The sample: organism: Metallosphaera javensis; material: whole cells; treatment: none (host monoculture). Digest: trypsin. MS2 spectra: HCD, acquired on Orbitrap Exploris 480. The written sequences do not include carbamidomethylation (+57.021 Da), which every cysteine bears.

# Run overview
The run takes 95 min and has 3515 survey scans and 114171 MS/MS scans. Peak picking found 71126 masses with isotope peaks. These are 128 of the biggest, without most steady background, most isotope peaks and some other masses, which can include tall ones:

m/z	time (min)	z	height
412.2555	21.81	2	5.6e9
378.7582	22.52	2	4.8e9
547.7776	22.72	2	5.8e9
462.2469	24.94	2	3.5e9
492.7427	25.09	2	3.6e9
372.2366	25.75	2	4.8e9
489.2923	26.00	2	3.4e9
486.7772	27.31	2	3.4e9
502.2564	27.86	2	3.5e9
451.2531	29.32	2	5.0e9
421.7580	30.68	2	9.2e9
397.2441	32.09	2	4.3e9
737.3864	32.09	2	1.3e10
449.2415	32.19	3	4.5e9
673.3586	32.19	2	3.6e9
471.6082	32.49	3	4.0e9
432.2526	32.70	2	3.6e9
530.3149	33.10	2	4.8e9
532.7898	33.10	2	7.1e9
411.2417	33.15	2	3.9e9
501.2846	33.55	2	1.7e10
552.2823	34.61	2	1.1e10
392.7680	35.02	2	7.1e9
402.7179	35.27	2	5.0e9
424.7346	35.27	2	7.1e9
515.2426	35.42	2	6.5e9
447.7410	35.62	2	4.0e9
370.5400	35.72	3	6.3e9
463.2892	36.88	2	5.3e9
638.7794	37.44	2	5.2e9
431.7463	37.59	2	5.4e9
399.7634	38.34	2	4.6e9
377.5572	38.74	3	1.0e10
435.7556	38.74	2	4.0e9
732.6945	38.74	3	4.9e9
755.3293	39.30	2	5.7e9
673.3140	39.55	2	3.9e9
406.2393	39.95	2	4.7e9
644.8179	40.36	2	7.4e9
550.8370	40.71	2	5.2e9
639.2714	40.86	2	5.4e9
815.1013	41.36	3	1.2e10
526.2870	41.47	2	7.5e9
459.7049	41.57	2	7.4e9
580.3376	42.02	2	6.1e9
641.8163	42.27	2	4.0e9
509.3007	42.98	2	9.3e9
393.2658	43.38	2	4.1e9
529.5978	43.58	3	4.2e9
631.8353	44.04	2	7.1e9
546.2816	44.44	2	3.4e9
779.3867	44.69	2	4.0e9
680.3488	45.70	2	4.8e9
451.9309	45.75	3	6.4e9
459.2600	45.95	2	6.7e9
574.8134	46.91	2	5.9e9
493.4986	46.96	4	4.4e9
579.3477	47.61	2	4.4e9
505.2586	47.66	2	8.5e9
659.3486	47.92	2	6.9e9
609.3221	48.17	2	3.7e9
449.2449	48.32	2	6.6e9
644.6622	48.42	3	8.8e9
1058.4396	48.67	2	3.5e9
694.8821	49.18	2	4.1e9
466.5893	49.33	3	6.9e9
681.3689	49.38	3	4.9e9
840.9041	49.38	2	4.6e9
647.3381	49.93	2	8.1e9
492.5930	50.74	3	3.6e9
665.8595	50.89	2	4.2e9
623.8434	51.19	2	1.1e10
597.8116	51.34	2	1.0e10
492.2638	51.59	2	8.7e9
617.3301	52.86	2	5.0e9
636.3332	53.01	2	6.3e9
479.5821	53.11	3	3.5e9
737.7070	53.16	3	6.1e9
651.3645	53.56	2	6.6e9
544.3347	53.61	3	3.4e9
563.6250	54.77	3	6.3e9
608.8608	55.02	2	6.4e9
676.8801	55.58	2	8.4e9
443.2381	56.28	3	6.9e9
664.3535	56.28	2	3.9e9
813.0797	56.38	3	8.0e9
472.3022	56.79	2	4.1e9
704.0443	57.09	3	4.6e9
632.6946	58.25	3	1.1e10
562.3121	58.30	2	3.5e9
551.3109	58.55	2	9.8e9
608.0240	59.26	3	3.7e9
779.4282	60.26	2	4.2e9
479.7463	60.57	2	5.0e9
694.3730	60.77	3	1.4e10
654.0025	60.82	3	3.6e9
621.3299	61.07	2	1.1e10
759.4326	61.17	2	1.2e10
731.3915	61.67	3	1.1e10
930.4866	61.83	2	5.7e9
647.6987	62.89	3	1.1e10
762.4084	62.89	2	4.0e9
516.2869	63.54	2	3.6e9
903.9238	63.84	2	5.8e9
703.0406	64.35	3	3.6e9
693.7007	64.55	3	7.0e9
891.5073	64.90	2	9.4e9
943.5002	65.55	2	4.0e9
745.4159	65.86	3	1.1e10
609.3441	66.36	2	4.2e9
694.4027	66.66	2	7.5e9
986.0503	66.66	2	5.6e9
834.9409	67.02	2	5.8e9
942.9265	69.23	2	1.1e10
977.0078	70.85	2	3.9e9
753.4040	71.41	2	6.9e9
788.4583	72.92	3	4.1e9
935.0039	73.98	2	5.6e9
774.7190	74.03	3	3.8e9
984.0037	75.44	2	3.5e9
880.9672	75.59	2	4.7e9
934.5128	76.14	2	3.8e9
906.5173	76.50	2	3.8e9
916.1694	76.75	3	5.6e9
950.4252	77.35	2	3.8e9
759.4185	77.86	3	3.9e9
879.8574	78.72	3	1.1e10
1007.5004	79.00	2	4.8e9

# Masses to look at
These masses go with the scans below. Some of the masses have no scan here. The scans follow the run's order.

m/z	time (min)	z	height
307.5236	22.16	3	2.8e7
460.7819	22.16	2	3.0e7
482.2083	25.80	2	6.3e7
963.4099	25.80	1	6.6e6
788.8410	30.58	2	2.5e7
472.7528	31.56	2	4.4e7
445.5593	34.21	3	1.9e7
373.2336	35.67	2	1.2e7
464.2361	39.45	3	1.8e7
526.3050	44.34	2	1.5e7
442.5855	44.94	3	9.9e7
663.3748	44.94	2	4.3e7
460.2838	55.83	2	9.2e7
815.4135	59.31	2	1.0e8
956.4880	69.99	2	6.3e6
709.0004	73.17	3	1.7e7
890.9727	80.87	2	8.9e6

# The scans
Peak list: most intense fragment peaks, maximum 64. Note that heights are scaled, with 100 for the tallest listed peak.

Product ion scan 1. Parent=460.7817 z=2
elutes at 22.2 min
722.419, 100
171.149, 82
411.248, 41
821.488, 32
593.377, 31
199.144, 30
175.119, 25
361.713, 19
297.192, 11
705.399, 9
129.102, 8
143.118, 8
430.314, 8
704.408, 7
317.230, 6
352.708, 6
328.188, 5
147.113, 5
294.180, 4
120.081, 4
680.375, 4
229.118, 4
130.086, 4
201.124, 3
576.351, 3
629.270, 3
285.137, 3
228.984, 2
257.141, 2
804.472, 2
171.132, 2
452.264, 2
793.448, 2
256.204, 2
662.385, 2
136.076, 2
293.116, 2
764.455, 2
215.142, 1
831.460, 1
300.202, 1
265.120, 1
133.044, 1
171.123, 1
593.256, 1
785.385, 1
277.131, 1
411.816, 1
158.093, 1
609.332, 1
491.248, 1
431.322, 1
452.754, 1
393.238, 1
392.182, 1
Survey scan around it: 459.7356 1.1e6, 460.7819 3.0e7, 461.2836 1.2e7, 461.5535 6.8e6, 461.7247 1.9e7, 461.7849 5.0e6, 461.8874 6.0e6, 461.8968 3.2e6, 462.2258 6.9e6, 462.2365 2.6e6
Proposed peptide: VVEYLK(+14.02)R 0.90
What each peak is: 136.076 [imm Y]; 158.093 [y1-NH3]; 171.149 [a2]; 175.119 [y1]; 199.144 [b2]; 201.124 [internal-VE-CO]; 229.118 [internal-VE]; 256.204 [internal-LK(+14.02)]; 265.120 [internal-EY-CO]; 293.116 [internal-EY]; 297.192 [y4^2+]; 300.202 [y2-NH3]; 317.230 [y2]; 328.188 [b3]; 352.708 [y5-H2O^2+]; 361.713 [y5^2+]; 392.182 [internal-VEY]; 411.248 [y6^2+]; 430.314 [y3]; 452.264 [parent-NH3^2+]; 491.248 [b4]; 576.351 [y4-NH3]; 593.377 [y4]; 704.408 [y5-H2O]; 705.399 [y5-NH3]; 722.419 [y5]; 821.488 [y6]

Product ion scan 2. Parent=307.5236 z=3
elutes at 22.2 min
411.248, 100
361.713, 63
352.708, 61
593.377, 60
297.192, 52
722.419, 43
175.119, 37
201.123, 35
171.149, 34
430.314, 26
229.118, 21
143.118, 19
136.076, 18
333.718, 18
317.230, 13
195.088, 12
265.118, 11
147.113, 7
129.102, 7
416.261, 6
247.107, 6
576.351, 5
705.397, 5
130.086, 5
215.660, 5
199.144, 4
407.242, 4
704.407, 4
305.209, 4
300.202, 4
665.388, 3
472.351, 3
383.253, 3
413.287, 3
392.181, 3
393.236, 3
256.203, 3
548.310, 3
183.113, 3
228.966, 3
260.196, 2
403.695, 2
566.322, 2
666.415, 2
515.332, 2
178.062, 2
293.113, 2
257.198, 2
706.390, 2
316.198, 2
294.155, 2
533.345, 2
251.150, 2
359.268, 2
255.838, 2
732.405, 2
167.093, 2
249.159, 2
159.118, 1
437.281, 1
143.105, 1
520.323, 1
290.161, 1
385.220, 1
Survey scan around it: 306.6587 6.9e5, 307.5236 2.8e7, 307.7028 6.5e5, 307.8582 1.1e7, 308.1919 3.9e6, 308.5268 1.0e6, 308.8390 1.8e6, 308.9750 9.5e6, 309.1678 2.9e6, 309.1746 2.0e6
Same neutral mass as scan 1, in a different charge state and at about the same time. Shared peaks include scan 1's y1, y2, y3, y4, y4^2+, y5, y5^2+ and y6^2+.
Proposed peptide: VVEYLK(+14.02)R 0.90
What each peak is: 136.076 [imm Y]; 159.118 [y2^2+]; 171.149 [a2]; 175.119 [y1]; 199.144 [b2]; 201.123 [internal-VE-CO]; 215.660 [y3^2+]; 229.118 [internal-VE]; 256.203 [internal-LK(+14.02)]; 265.118 [internal-EY-CO]; 293.113 [internal-EY]; 297.192 [y4^2+]; 300.202 [y2-NH3]; 317.230 [y2]; 352.708 [y5-H2O^2+]; 361.713 [y5^2+]; 392.181 [internal-VEY]; 411.248 [y6^2+]; 413.287 [y3-NH3]; 430.314 [y3]; 548.310 [internal-EYLK(+14.02)]; 576.351 [y4-NH3]; 593.377 [y4]; 704.407 [y5-H2O]; 705.397 [y5-NH3]; 722.419 [y5]

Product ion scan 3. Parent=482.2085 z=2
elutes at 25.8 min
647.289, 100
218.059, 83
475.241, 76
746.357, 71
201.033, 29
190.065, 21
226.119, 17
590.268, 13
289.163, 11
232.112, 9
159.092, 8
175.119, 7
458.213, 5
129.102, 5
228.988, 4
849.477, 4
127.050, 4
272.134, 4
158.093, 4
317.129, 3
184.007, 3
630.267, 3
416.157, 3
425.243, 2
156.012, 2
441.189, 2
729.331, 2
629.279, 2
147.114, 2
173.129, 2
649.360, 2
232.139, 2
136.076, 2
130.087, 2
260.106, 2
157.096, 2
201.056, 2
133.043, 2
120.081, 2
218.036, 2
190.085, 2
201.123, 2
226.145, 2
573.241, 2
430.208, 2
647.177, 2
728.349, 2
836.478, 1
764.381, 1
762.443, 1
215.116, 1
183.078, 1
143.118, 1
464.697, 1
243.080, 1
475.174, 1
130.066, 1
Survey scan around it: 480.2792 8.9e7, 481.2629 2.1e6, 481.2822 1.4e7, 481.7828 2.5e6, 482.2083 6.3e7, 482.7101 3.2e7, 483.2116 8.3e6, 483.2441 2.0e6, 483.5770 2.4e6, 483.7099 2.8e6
Proposed peptide: GCVGDWGGR 0.99
What each peak is: 129.102 [internal-VG-CO]; 133.043 [imm C(cam)]; 157.096 [internal-VG]; 158.093 [y1-NH3]; 159.092 [imm W]; 175.119 [y1]; 190.065 [a2]; 215.116 [y2-NH3]; 218.059 [b2]; 232.112 [internal-CV-CO]; 232.139 [y2]; 260.106 [internal-CV]; 272.134 [y3-NH3]; 289.163 [y3]; 317.129 [b3]; 416.157 [internal-GDWG]; 458.213 [y4-NH3]; 475.241 [y4]; 573.241 [y5-NH3]; 590.268 [y5]; 629.279 [y6-H2O]; 630.267 [y6-NH3]; 647.289 [y6]; 728.349 [y7-H2O]; 729.331 [y7-NH3]; 746.357 [y7]

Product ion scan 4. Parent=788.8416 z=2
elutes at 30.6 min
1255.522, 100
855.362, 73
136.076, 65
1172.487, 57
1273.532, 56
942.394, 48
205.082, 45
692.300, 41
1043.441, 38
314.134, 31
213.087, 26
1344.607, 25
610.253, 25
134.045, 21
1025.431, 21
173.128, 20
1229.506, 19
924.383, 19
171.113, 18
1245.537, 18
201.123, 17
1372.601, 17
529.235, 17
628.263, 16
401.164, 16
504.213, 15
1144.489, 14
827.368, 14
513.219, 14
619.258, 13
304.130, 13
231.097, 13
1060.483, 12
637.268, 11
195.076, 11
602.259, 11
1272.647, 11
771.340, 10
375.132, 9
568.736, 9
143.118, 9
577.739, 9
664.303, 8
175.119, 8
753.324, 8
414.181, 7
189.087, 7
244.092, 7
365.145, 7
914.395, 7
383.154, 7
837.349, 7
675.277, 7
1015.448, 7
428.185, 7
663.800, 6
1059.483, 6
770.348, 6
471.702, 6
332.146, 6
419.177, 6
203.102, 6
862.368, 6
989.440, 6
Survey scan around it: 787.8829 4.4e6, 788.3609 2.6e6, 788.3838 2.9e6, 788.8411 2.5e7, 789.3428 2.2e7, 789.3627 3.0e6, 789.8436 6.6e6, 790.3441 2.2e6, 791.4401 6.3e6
Proposed peptide: ERNEYYSTETVAD 0.99
What each peak is: 134.045 [y1]; 136.076 [imm Y]; 143.118 [internal-VA-CO]; 171.113 [internal-VA]; 173.128 [internal-TV-CO]; 189.087 [internal-ST]; 201.123 [internal-TV]; 203.102 [internal-TE-CO]; 205.082 [y2]; 213.087 [internal-TE-H2O]; 231.097 [internal-TE]; 244.092 [internal-NE]; 314.134 [internal-TET-H2O]; 332.146 [internal-TET]; 419.177 [b6-H2O^2+]; 428.185 [b6^2+]; 471.702 [b7^2+]; 513.219 [b8-H2O^2+]; 529.235 [b4]; 577.739 [b9-H2O^2+]; 628.263 [b10-H2O^2+]; 637.268 [b10^2+]; 664.303 [a5]; 675.277 [b5-NH3]; 692.300 [b5]; 827.368 [a6]; 837.349 [b6-H2O]; 855.362 [b6]; 914.395 [a7]; 924.383 [b7-H2O]; 942.394 [b7]; 1015.448 [a8]; 1025.431 [b8-H2O]; 1043.441 [b8]; 1144.489 [a9]; 1172.487 [b9]; 1245.537 [a10]; 1255.522 [b10-H2O]; 1273.532 [b10]; 1344.607 [a11]; 1372.601 [b11]

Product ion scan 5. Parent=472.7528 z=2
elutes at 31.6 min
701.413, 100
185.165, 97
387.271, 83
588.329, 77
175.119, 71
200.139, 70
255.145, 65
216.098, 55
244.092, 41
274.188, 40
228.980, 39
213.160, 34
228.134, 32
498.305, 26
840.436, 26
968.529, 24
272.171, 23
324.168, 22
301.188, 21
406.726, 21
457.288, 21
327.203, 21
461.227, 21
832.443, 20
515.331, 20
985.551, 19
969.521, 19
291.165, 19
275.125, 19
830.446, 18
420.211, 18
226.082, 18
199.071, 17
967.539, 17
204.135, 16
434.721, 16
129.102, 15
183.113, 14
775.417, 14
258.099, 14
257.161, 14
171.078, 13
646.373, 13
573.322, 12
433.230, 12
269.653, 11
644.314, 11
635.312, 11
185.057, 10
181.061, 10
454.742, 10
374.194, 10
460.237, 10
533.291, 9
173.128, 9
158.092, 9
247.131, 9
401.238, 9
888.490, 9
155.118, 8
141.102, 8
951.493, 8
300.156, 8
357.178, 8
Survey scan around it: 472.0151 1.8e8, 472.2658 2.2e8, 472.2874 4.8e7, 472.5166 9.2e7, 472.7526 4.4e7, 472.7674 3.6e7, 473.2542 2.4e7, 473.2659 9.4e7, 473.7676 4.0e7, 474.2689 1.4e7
Proposed peptide: NELMRPGK 0.99
What each peak is: 129.102 [y1-H2O]; 204.135 [y2]; 216.098 [a2]; 226.082 [b2-H2O]; 244.092 [b2]; 301.188 [y3]; 357.178 [b3]; 406.726 [y7-H2O^2+]; 457.288 [y4]; 588.329 [y5]; 644.314 [b5]; 701.413 [y6]; 830.446 [y7]

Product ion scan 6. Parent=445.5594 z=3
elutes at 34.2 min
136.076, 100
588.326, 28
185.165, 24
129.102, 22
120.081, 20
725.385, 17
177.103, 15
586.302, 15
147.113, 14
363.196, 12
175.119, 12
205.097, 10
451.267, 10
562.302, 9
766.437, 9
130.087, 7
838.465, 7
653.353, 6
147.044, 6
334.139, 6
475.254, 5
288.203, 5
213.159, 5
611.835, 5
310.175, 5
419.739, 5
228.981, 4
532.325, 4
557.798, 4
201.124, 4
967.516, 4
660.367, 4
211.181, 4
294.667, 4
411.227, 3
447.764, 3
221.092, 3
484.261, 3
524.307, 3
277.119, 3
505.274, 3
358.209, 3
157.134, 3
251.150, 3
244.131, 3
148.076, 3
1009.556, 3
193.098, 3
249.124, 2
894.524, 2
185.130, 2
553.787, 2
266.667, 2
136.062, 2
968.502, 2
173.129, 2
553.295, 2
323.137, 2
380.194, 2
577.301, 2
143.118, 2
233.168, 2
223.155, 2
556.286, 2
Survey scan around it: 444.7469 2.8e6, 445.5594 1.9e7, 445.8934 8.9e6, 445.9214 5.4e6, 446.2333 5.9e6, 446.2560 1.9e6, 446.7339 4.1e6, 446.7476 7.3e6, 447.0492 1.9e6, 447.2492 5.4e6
Proposed peptide: YGFELHHYLR 0.99
What each peak is: 120.081 [imm F]; 136.076 [imm Y]; 175.119 [y1]; 177.103 [internal-GF-CO]; 193.098 [a2]; 205.097 [internal-GF]; 221.092 [b2]; 223.155 [internal-LH-CO]; 249.124 [internal-FE-CO]; 251.150 [internal-LH]; 277.119 [internal-FE]; 288.203 [y2]; 294.667 [y4^2+]; 334.139 [internal-GFE]; 363.196 [y5^2+]; 380.194 [internal-ELH]; 411.227 [y6-NH3^2+]; 419.739 [y6^2+]; 451.267 [y3]; 475.254 [y7-H2O^2+]; 484.261 [y7^2+]; 557.798 [y8^2+]; 577.301 [y9-H2O^2+]; 586.302 [y9^2+]; 588.326 [y4]; 725.385 [y5]; 838.465 [y6]; 967.516 [y7]
Likely interfering peptide: LVNDKIELTYK (3+, m/z 445.92): 147.113 [y1]; 213.159 [b2]; 310.175 [y2]; 524.307 [y4]; 653.353 [y5]; 766.437 [y6]; 1009.556 [y8]

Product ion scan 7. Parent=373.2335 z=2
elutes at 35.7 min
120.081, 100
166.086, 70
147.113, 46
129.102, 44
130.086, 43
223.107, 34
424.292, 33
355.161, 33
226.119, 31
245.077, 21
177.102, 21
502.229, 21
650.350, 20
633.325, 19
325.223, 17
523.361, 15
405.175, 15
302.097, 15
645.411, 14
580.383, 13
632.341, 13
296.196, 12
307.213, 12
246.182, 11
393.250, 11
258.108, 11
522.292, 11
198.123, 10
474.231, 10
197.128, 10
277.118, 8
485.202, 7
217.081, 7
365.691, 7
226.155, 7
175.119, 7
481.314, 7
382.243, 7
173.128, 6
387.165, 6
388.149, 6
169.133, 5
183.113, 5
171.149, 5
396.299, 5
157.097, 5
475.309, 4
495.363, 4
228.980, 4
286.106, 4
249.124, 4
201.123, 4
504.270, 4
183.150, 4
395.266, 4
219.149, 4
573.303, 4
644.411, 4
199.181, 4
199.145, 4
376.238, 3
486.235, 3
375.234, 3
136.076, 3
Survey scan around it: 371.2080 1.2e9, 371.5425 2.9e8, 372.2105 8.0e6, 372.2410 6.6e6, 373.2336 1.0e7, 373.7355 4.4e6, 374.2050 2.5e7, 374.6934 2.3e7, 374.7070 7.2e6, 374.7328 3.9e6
Proposed peptide: KPVVVGF 0.95
What each peak is: 120.081 [imm F]; 166.086 [y1]; 223.107 [y2]; 226.155 [b2]; 296.196 [internal-PVV]; 307.213 [b3-H2O]; 325.223 [b3]; 395.266 [internal-PVVV]; 396.299 [a4]; 424.292 [b4]; 495.363 [a5]; 523.361 [b5]; 580.383 [b6]

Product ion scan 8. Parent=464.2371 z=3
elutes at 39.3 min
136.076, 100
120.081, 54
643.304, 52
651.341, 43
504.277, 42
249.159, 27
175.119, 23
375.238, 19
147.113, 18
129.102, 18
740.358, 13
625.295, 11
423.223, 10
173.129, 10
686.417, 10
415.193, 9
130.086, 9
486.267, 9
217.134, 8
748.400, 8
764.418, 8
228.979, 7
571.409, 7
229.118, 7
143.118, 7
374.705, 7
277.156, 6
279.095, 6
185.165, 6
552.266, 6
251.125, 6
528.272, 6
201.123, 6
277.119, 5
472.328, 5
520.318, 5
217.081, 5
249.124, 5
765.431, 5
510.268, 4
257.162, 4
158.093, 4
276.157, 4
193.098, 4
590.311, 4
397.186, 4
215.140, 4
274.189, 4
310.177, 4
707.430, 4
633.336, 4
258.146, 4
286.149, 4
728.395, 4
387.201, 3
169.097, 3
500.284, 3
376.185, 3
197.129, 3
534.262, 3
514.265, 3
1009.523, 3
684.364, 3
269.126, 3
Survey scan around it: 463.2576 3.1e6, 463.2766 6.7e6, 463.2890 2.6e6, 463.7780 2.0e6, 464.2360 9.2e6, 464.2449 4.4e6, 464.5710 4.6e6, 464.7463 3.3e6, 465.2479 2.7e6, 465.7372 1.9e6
Proposed peptide: ERELDPFETVR 0.99
What each peak is: 120.081 [imm F]; 158.093 [y1-NH3]; 173.129 [internal-TV-CO]; 175.119 [y1]; 201.123 [internal-TV]; 229.118 [internal-LD]; 249.124 [internal-FE-CO]; 257.162 [y2-NH3]; 269.126 [b2-NH3]; 274.189 [y2]; 277.119 [internal-FE]; 286.149 [b2]; 374.705 [y6^2+]; 375.238 [y3]; 387.201 [a3]; 397.186 [b3-H2O]; 415.193 [b3]; 486.267 [y4-H2O]; 500.284 [a4]; 504.277 [y4]; 510.268 [b4-H2O]; 514.265 [internal-RELD]; 528.272 [b4]; 625.295 [b5-H2O]; 633.336 [y5-H2O]; 643.304 [b5]; 651.341 [y5]; 740.358 [b6]; 748.400 [y6]

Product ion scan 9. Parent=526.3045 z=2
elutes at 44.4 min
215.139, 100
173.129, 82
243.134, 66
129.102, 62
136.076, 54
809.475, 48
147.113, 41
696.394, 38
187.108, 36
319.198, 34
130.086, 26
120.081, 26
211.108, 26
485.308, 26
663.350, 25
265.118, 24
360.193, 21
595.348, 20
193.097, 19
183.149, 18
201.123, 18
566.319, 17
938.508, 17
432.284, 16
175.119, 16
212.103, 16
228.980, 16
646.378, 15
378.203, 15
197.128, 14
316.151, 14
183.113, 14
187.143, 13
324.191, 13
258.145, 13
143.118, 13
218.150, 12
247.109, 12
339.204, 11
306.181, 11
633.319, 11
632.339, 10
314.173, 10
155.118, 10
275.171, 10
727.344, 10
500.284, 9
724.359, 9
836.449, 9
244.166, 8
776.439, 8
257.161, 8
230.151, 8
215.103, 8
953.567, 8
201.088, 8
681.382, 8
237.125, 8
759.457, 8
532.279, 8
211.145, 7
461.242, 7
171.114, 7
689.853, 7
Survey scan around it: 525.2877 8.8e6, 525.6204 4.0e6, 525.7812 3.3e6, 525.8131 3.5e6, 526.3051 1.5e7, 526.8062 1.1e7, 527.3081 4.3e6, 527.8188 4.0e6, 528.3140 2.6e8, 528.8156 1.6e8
Proposed peptide: LEITYITAK 0.99
What each peak is: 129.102 [y1-H2O]; 130.086 [y1-NH3]; 136.076 [imm Y]; 147.113 [y1]; 201.123 [y2-NH3]; 215.139 [a2]; 218.150 [y2]; 243.134 [b2]; 319.198 [y3]; 360.193 [internal-ITY-H2O]; 378.203 [internal-ITY]; 432.284 [y4]; 595.348 [y5]; 696.394 [y6]; 809.475 [y7]; 938.508 [y8]

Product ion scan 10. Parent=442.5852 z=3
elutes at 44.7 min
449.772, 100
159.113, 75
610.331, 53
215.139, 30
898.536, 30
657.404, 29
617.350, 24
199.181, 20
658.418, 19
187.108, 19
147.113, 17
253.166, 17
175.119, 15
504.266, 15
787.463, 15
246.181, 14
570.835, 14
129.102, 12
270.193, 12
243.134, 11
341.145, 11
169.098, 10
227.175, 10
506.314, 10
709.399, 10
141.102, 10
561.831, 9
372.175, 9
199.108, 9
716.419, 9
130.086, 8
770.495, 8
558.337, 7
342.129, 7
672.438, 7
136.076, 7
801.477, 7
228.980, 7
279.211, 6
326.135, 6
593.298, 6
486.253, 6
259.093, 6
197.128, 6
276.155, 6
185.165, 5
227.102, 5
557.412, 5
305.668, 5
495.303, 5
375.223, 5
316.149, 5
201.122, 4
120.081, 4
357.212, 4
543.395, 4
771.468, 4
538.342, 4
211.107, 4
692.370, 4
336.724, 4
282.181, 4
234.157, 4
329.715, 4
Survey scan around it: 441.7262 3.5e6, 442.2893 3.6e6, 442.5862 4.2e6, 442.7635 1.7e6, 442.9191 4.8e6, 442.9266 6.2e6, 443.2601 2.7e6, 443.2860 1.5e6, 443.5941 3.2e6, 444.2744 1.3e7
Proposed peptide: IRPQDVLEEVK 0.99
What each peak is: 129.102 [y1-H2O]; 130.086 [y1-NH3]; 147.113 [y1]; 175.119 [b3-H2O^2+]; 246.181 [y2]; 253.166 [b2-NH3]; 270.193 [b2]; 305.668 [b5^2+]; 341.145 [internal-PQD]; 357.212 [y3-H2O]; 372.175 [internal-LEE]; 375.223 [y3]; 486.253 [y4-H2O]; 495.303 [b4]; 504.266 [y4]; 593.298 [b5-NH3]; 610.331 [b5]; 617.350 [y5]; 692.370 [b6-NH3]; 709.399 [b6]; 716.419 [y6]

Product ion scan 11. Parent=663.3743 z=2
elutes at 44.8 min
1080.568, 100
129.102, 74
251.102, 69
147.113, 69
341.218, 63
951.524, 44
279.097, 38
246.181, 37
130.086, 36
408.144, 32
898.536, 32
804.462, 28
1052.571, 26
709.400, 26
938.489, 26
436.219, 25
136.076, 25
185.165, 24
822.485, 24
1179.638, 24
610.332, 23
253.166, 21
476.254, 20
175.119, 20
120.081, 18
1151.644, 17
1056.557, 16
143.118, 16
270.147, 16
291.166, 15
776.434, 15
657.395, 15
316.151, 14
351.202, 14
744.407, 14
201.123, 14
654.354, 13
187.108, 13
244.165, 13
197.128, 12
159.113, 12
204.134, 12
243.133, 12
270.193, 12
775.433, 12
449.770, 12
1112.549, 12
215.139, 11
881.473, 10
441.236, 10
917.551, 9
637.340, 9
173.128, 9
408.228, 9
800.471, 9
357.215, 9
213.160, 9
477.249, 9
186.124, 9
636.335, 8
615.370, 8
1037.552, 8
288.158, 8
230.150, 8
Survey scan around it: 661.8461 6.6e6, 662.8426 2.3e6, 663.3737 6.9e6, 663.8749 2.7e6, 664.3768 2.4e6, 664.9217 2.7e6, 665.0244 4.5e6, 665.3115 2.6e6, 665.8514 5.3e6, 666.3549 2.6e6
The same neutral mass as scan 10, at another charge and at about the same time. The peaks in common include scan 10's b2, b5, b6, y1 and y2.
Proposed peptide: IRPQDVLEEVK 0.99
What each peak is: 129.102 [y1-H2O]; 130.086 [y1-NH3]; 147.113 [y1]; 246.181 [y2]; 253.166 [b2-NH3]; 270.193 [b2]; 357.215 [y3-H2O]; 610.332 [b5]; 709.400 [b6]; 822.485 [b7]; 951.524 [b8]; 1052.571 [a9]; 1056.557 [y9]; 1080.568 [b9]; 1151.644 [a10]; 1179.638 [b10]

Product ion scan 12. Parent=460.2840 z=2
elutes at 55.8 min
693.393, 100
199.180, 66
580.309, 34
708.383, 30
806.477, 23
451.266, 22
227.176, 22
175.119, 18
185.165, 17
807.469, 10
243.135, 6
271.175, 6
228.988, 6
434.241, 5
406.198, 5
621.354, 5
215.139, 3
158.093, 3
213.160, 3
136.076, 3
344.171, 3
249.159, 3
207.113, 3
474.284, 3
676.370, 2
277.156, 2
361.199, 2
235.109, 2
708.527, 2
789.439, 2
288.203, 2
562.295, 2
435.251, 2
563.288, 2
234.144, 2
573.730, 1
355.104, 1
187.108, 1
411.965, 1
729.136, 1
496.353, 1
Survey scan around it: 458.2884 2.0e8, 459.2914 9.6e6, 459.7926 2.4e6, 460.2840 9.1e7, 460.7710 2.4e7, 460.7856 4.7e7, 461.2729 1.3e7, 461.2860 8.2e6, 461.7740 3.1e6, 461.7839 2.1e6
Proposed peptide: LLLEYLR 0.95
What each peak is: 136.076 [imm Y]; 158.093 [y1-NH3]; 175.119 [y1]; 199.180 [a2]; 215.139 [internal-LE-CO]; 227.176 [b2]; 243.135 [internal-LE]; 249.159 [internal-YL-CO]; 271.175 [y2-NH3]; 277.156 [internal-YL]; 288.203 [y2]; 406.198 [internal-LEY]; 434.241 [y3-NH3]; 451.266 [y3]; 562.295 [y4-H2O]; 563.288 [y4-NH3]; 580.309 [y4]; 676.370 [y5-NH3]; 693.393 [y5]; 806.477 [y6]

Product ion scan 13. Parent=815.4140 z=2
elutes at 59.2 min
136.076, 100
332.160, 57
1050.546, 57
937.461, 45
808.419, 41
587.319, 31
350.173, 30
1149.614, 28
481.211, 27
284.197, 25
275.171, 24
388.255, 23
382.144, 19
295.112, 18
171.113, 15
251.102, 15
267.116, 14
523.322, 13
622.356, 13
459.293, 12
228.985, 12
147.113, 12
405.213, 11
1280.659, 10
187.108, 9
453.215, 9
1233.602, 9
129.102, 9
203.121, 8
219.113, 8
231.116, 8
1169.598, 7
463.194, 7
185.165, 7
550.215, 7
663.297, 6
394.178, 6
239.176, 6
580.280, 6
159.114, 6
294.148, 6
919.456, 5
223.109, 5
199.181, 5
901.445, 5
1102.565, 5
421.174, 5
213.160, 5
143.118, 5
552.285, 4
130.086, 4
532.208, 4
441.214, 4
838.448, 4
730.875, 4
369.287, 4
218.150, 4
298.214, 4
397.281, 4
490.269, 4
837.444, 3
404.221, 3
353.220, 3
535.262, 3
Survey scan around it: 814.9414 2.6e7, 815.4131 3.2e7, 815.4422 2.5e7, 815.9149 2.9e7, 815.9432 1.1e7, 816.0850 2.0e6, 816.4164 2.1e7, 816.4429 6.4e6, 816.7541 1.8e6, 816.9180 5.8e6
Proposed peptide: VSYMVIEGEYALGAK 0.99
What each peak is: 129.102 [y1-H2O]; 130.086 [y1-NH3]; 136.076 [imm Y]; 147.113 [y1]; 159.114 [a2]; 185.165 [internal-VI-CO]; 187.108 [b2]; 203.121 [internal-MV-CO]; 213.160 [internal-VI]; 218.150 [y2]; 223.109 [internal-SY-CO]; 231.116 [internal-MV]; 251.102 [internal-SY]; 267.116 [internal-YM-CO]; 275.171 [y3]; 295.112 [internal-YM]; 332.160 [b3-H2O]; 350.173 [b3]; 382.144 [internal-SYM]; 388.255 [y4]; 394.178 [internal-YMV]; 405.213 [internal-YALG]; 421.174 [internal-GEYA]; 453.215 [a4]; 459.293 [y5]; 481.211 [b4]; 552.285 [a5]; 580.280 [b5]; 622.356 [y6]; 808.419 [y8]; 919.456 [y9-H2O]; 937.461 [y9]; 1050.546 [y10]; 1149.614 [y11]; 1280.659 [y12]
Likely interfering peptide: VALIMSLANEPPVM(+15.99)K (2+, m/z 814.94): 171.113 [b2]; 284.197 [b3]; 294.148 [y2]; 397.281 [b4]; 490.269 [y4]; 587.319 [y5]; 901.445 [y8]

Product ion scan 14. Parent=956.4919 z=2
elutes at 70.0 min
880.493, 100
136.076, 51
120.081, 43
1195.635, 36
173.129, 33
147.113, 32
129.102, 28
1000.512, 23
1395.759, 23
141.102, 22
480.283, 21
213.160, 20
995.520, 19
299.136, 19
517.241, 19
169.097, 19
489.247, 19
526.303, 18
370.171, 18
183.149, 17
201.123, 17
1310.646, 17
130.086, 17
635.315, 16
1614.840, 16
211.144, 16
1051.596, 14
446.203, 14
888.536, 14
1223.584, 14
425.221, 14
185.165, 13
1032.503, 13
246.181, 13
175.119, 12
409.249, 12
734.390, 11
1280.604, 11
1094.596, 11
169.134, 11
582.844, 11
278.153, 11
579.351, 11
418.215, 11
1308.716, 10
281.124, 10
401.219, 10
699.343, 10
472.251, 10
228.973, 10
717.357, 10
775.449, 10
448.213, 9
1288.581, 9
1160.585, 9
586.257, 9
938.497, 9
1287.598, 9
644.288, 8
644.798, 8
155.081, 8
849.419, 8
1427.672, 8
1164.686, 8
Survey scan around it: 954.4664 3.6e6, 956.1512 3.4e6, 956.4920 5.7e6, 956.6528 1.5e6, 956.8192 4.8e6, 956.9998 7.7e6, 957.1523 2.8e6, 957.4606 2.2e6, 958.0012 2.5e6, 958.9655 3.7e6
Proposed peptide: APSNFSITVDPGFVAYVK 0.99
What each peak is: 120.081 [imm F]; 129.102 [y1-H2O]; 130.086 [y1-NH3]; 136.076 [imm Y]; 141.102 [a2]; 147.113 [y1]; 155.081 [internal-PG]; 169.097 [b2]; 173.129 [internal-SI-CO]; 201.123 [internal-SI]; 246.181 [y2]; 281.124 [internal-PSN-H2O]; 299.136 [internal-PSN]; 370.171 [b4]; 401.219 [internal-PGFV]; 409.249 [y3]; 446.203 [internal-PSNF]; 480.283 [y4]; 489.247 [a5]; 517.241 [b5]; 579.351 [y5]; 586.257 [b6-H2O]; 635.315 [internal-PGFVAY]; 699.343 [b7-H2O]; 717.357 [b7]; 880.493 [y8]; 995.520 [y9]; 1032.503 [b10]; 1094.596 [y10]; 1195.635 [y11]; 1308.716 [y12]; 1395.759 [y13]

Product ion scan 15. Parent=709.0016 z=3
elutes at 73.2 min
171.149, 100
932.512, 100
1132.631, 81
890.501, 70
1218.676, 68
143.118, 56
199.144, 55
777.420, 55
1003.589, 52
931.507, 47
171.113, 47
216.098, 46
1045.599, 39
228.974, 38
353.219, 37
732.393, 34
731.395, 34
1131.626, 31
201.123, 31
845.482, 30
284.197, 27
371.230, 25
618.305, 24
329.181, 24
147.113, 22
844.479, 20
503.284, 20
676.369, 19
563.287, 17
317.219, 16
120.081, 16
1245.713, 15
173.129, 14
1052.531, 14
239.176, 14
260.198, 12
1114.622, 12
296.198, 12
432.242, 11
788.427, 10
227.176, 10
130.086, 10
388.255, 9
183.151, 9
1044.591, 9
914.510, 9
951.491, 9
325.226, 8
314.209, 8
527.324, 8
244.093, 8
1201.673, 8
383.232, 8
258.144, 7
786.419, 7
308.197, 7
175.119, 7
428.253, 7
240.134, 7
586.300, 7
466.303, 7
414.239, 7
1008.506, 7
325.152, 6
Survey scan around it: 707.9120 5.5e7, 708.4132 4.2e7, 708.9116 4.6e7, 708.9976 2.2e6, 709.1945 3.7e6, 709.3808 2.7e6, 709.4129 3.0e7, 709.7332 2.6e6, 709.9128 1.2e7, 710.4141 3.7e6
Proposed peptide: unknown
Several fragments fit a peptide of similar m/z: VVSQLLTLMDGIK (2+, m/z 708.91): 147.113 [y1]; 199.144 [b2]; 260.198 [y2]; 317.219 [y3]; 432.242 [y4]; 563.287 [y5]; 676.369 [y6]; 777.420 [y7]; 890.501 [y8]; 1003.589 [y9]; 1218.676 [y11]

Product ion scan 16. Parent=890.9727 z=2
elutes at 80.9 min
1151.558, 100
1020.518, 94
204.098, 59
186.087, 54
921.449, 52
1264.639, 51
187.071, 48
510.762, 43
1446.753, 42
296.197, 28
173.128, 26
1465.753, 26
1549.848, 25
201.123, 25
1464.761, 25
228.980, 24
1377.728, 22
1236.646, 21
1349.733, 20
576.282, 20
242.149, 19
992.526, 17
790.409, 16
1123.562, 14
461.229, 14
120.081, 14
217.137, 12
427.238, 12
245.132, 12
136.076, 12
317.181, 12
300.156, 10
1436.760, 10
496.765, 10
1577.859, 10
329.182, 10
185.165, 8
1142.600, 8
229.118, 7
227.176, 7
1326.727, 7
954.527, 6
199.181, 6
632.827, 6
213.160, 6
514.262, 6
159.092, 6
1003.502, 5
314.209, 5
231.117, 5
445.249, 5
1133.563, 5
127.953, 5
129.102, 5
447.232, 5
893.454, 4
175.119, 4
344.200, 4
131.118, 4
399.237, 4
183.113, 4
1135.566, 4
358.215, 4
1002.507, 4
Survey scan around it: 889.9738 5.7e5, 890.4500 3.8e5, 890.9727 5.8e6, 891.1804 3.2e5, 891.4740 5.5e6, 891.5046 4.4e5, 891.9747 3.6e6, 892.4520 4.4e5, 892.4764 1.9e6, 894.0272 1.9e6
Proposed peptide: ELRDYLMVMLLSIQG 0.99
What each peak is: 136.076 [imm Y]; 173.128 [internal-LS-CO]; 183.113 [internal-LS-H2O]; 186.087 [y2-H2O]; 187.071 [y2-NH3]; 199.181 [internal-LL-CO]; 201.123 [internal-LS]; 204.098 [y2]; 217.137 [internal-LM-CO]; 227.176 [internal-LL]; 231.117 [internal-MV]; 242.149 [internal-IQ]; 245.132 [internal-LM]; 296.197 [internal-LLS-H2O]; 300.156 [y3-NH3]; 314.209 [internal-LLS]; 317.181 [y3]; 329.182 [internal-SIQ]; 344.200 [internal-LMV]; 358.215 [internal-MLL]; 399.237 [b3]; 445.249 [internal-MLLS]; 461.229 [b7^2+]; 510.762 [b8^2+]; 514.262 [b4]; 576.282 [b9^2+]; 632.827 [b10^2+]; 790.409 [b6]; 893.454 [a7]; 921.449 [b7]; 992.526 [a8]; 1002.507 [b8-H2O]; 1020.518 [b8]; 1123.562 [a9]; 1151.558 [b9]; 1236.646 [a10]; 1264.639 [b10]; 1349.733 [a11]; 1377.728 [b11]; 1436.760 [a12]; 1446.753 [b12-H2O]; 1464.761 [b12]; 1465.753 [b12 isotope]

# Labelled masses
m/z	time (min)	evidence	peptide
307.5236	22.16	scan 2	VVEYLK(+14.02)R
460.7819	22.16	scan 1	VVEYLK(+14.02)R
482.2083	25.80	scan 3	GCVGDWGGR
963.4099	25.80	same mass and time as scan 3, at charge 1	GCVGDWGGR
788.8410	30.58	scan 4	ERNEYYSTETVAD
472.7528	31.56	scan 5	NELMRPGK
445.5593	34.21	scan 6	YGFELHHYLR
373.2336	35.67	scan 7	KPVVVGF
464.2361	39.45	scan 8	ERELDPFETVR
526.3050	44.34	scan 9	LEITYITAK
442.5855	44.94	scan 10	IRPQDVLEEVK
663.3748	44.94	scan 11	IRPQDVLEEVK
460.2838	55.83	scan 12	LLLEYLR
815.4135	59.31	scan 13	VSYMVIEGEYALGAK
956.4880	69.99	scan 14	APSNFSITVDPGFVAYVK
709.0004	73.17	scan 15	unknown
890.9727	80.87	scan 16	ELRDYLMVMLLSIQG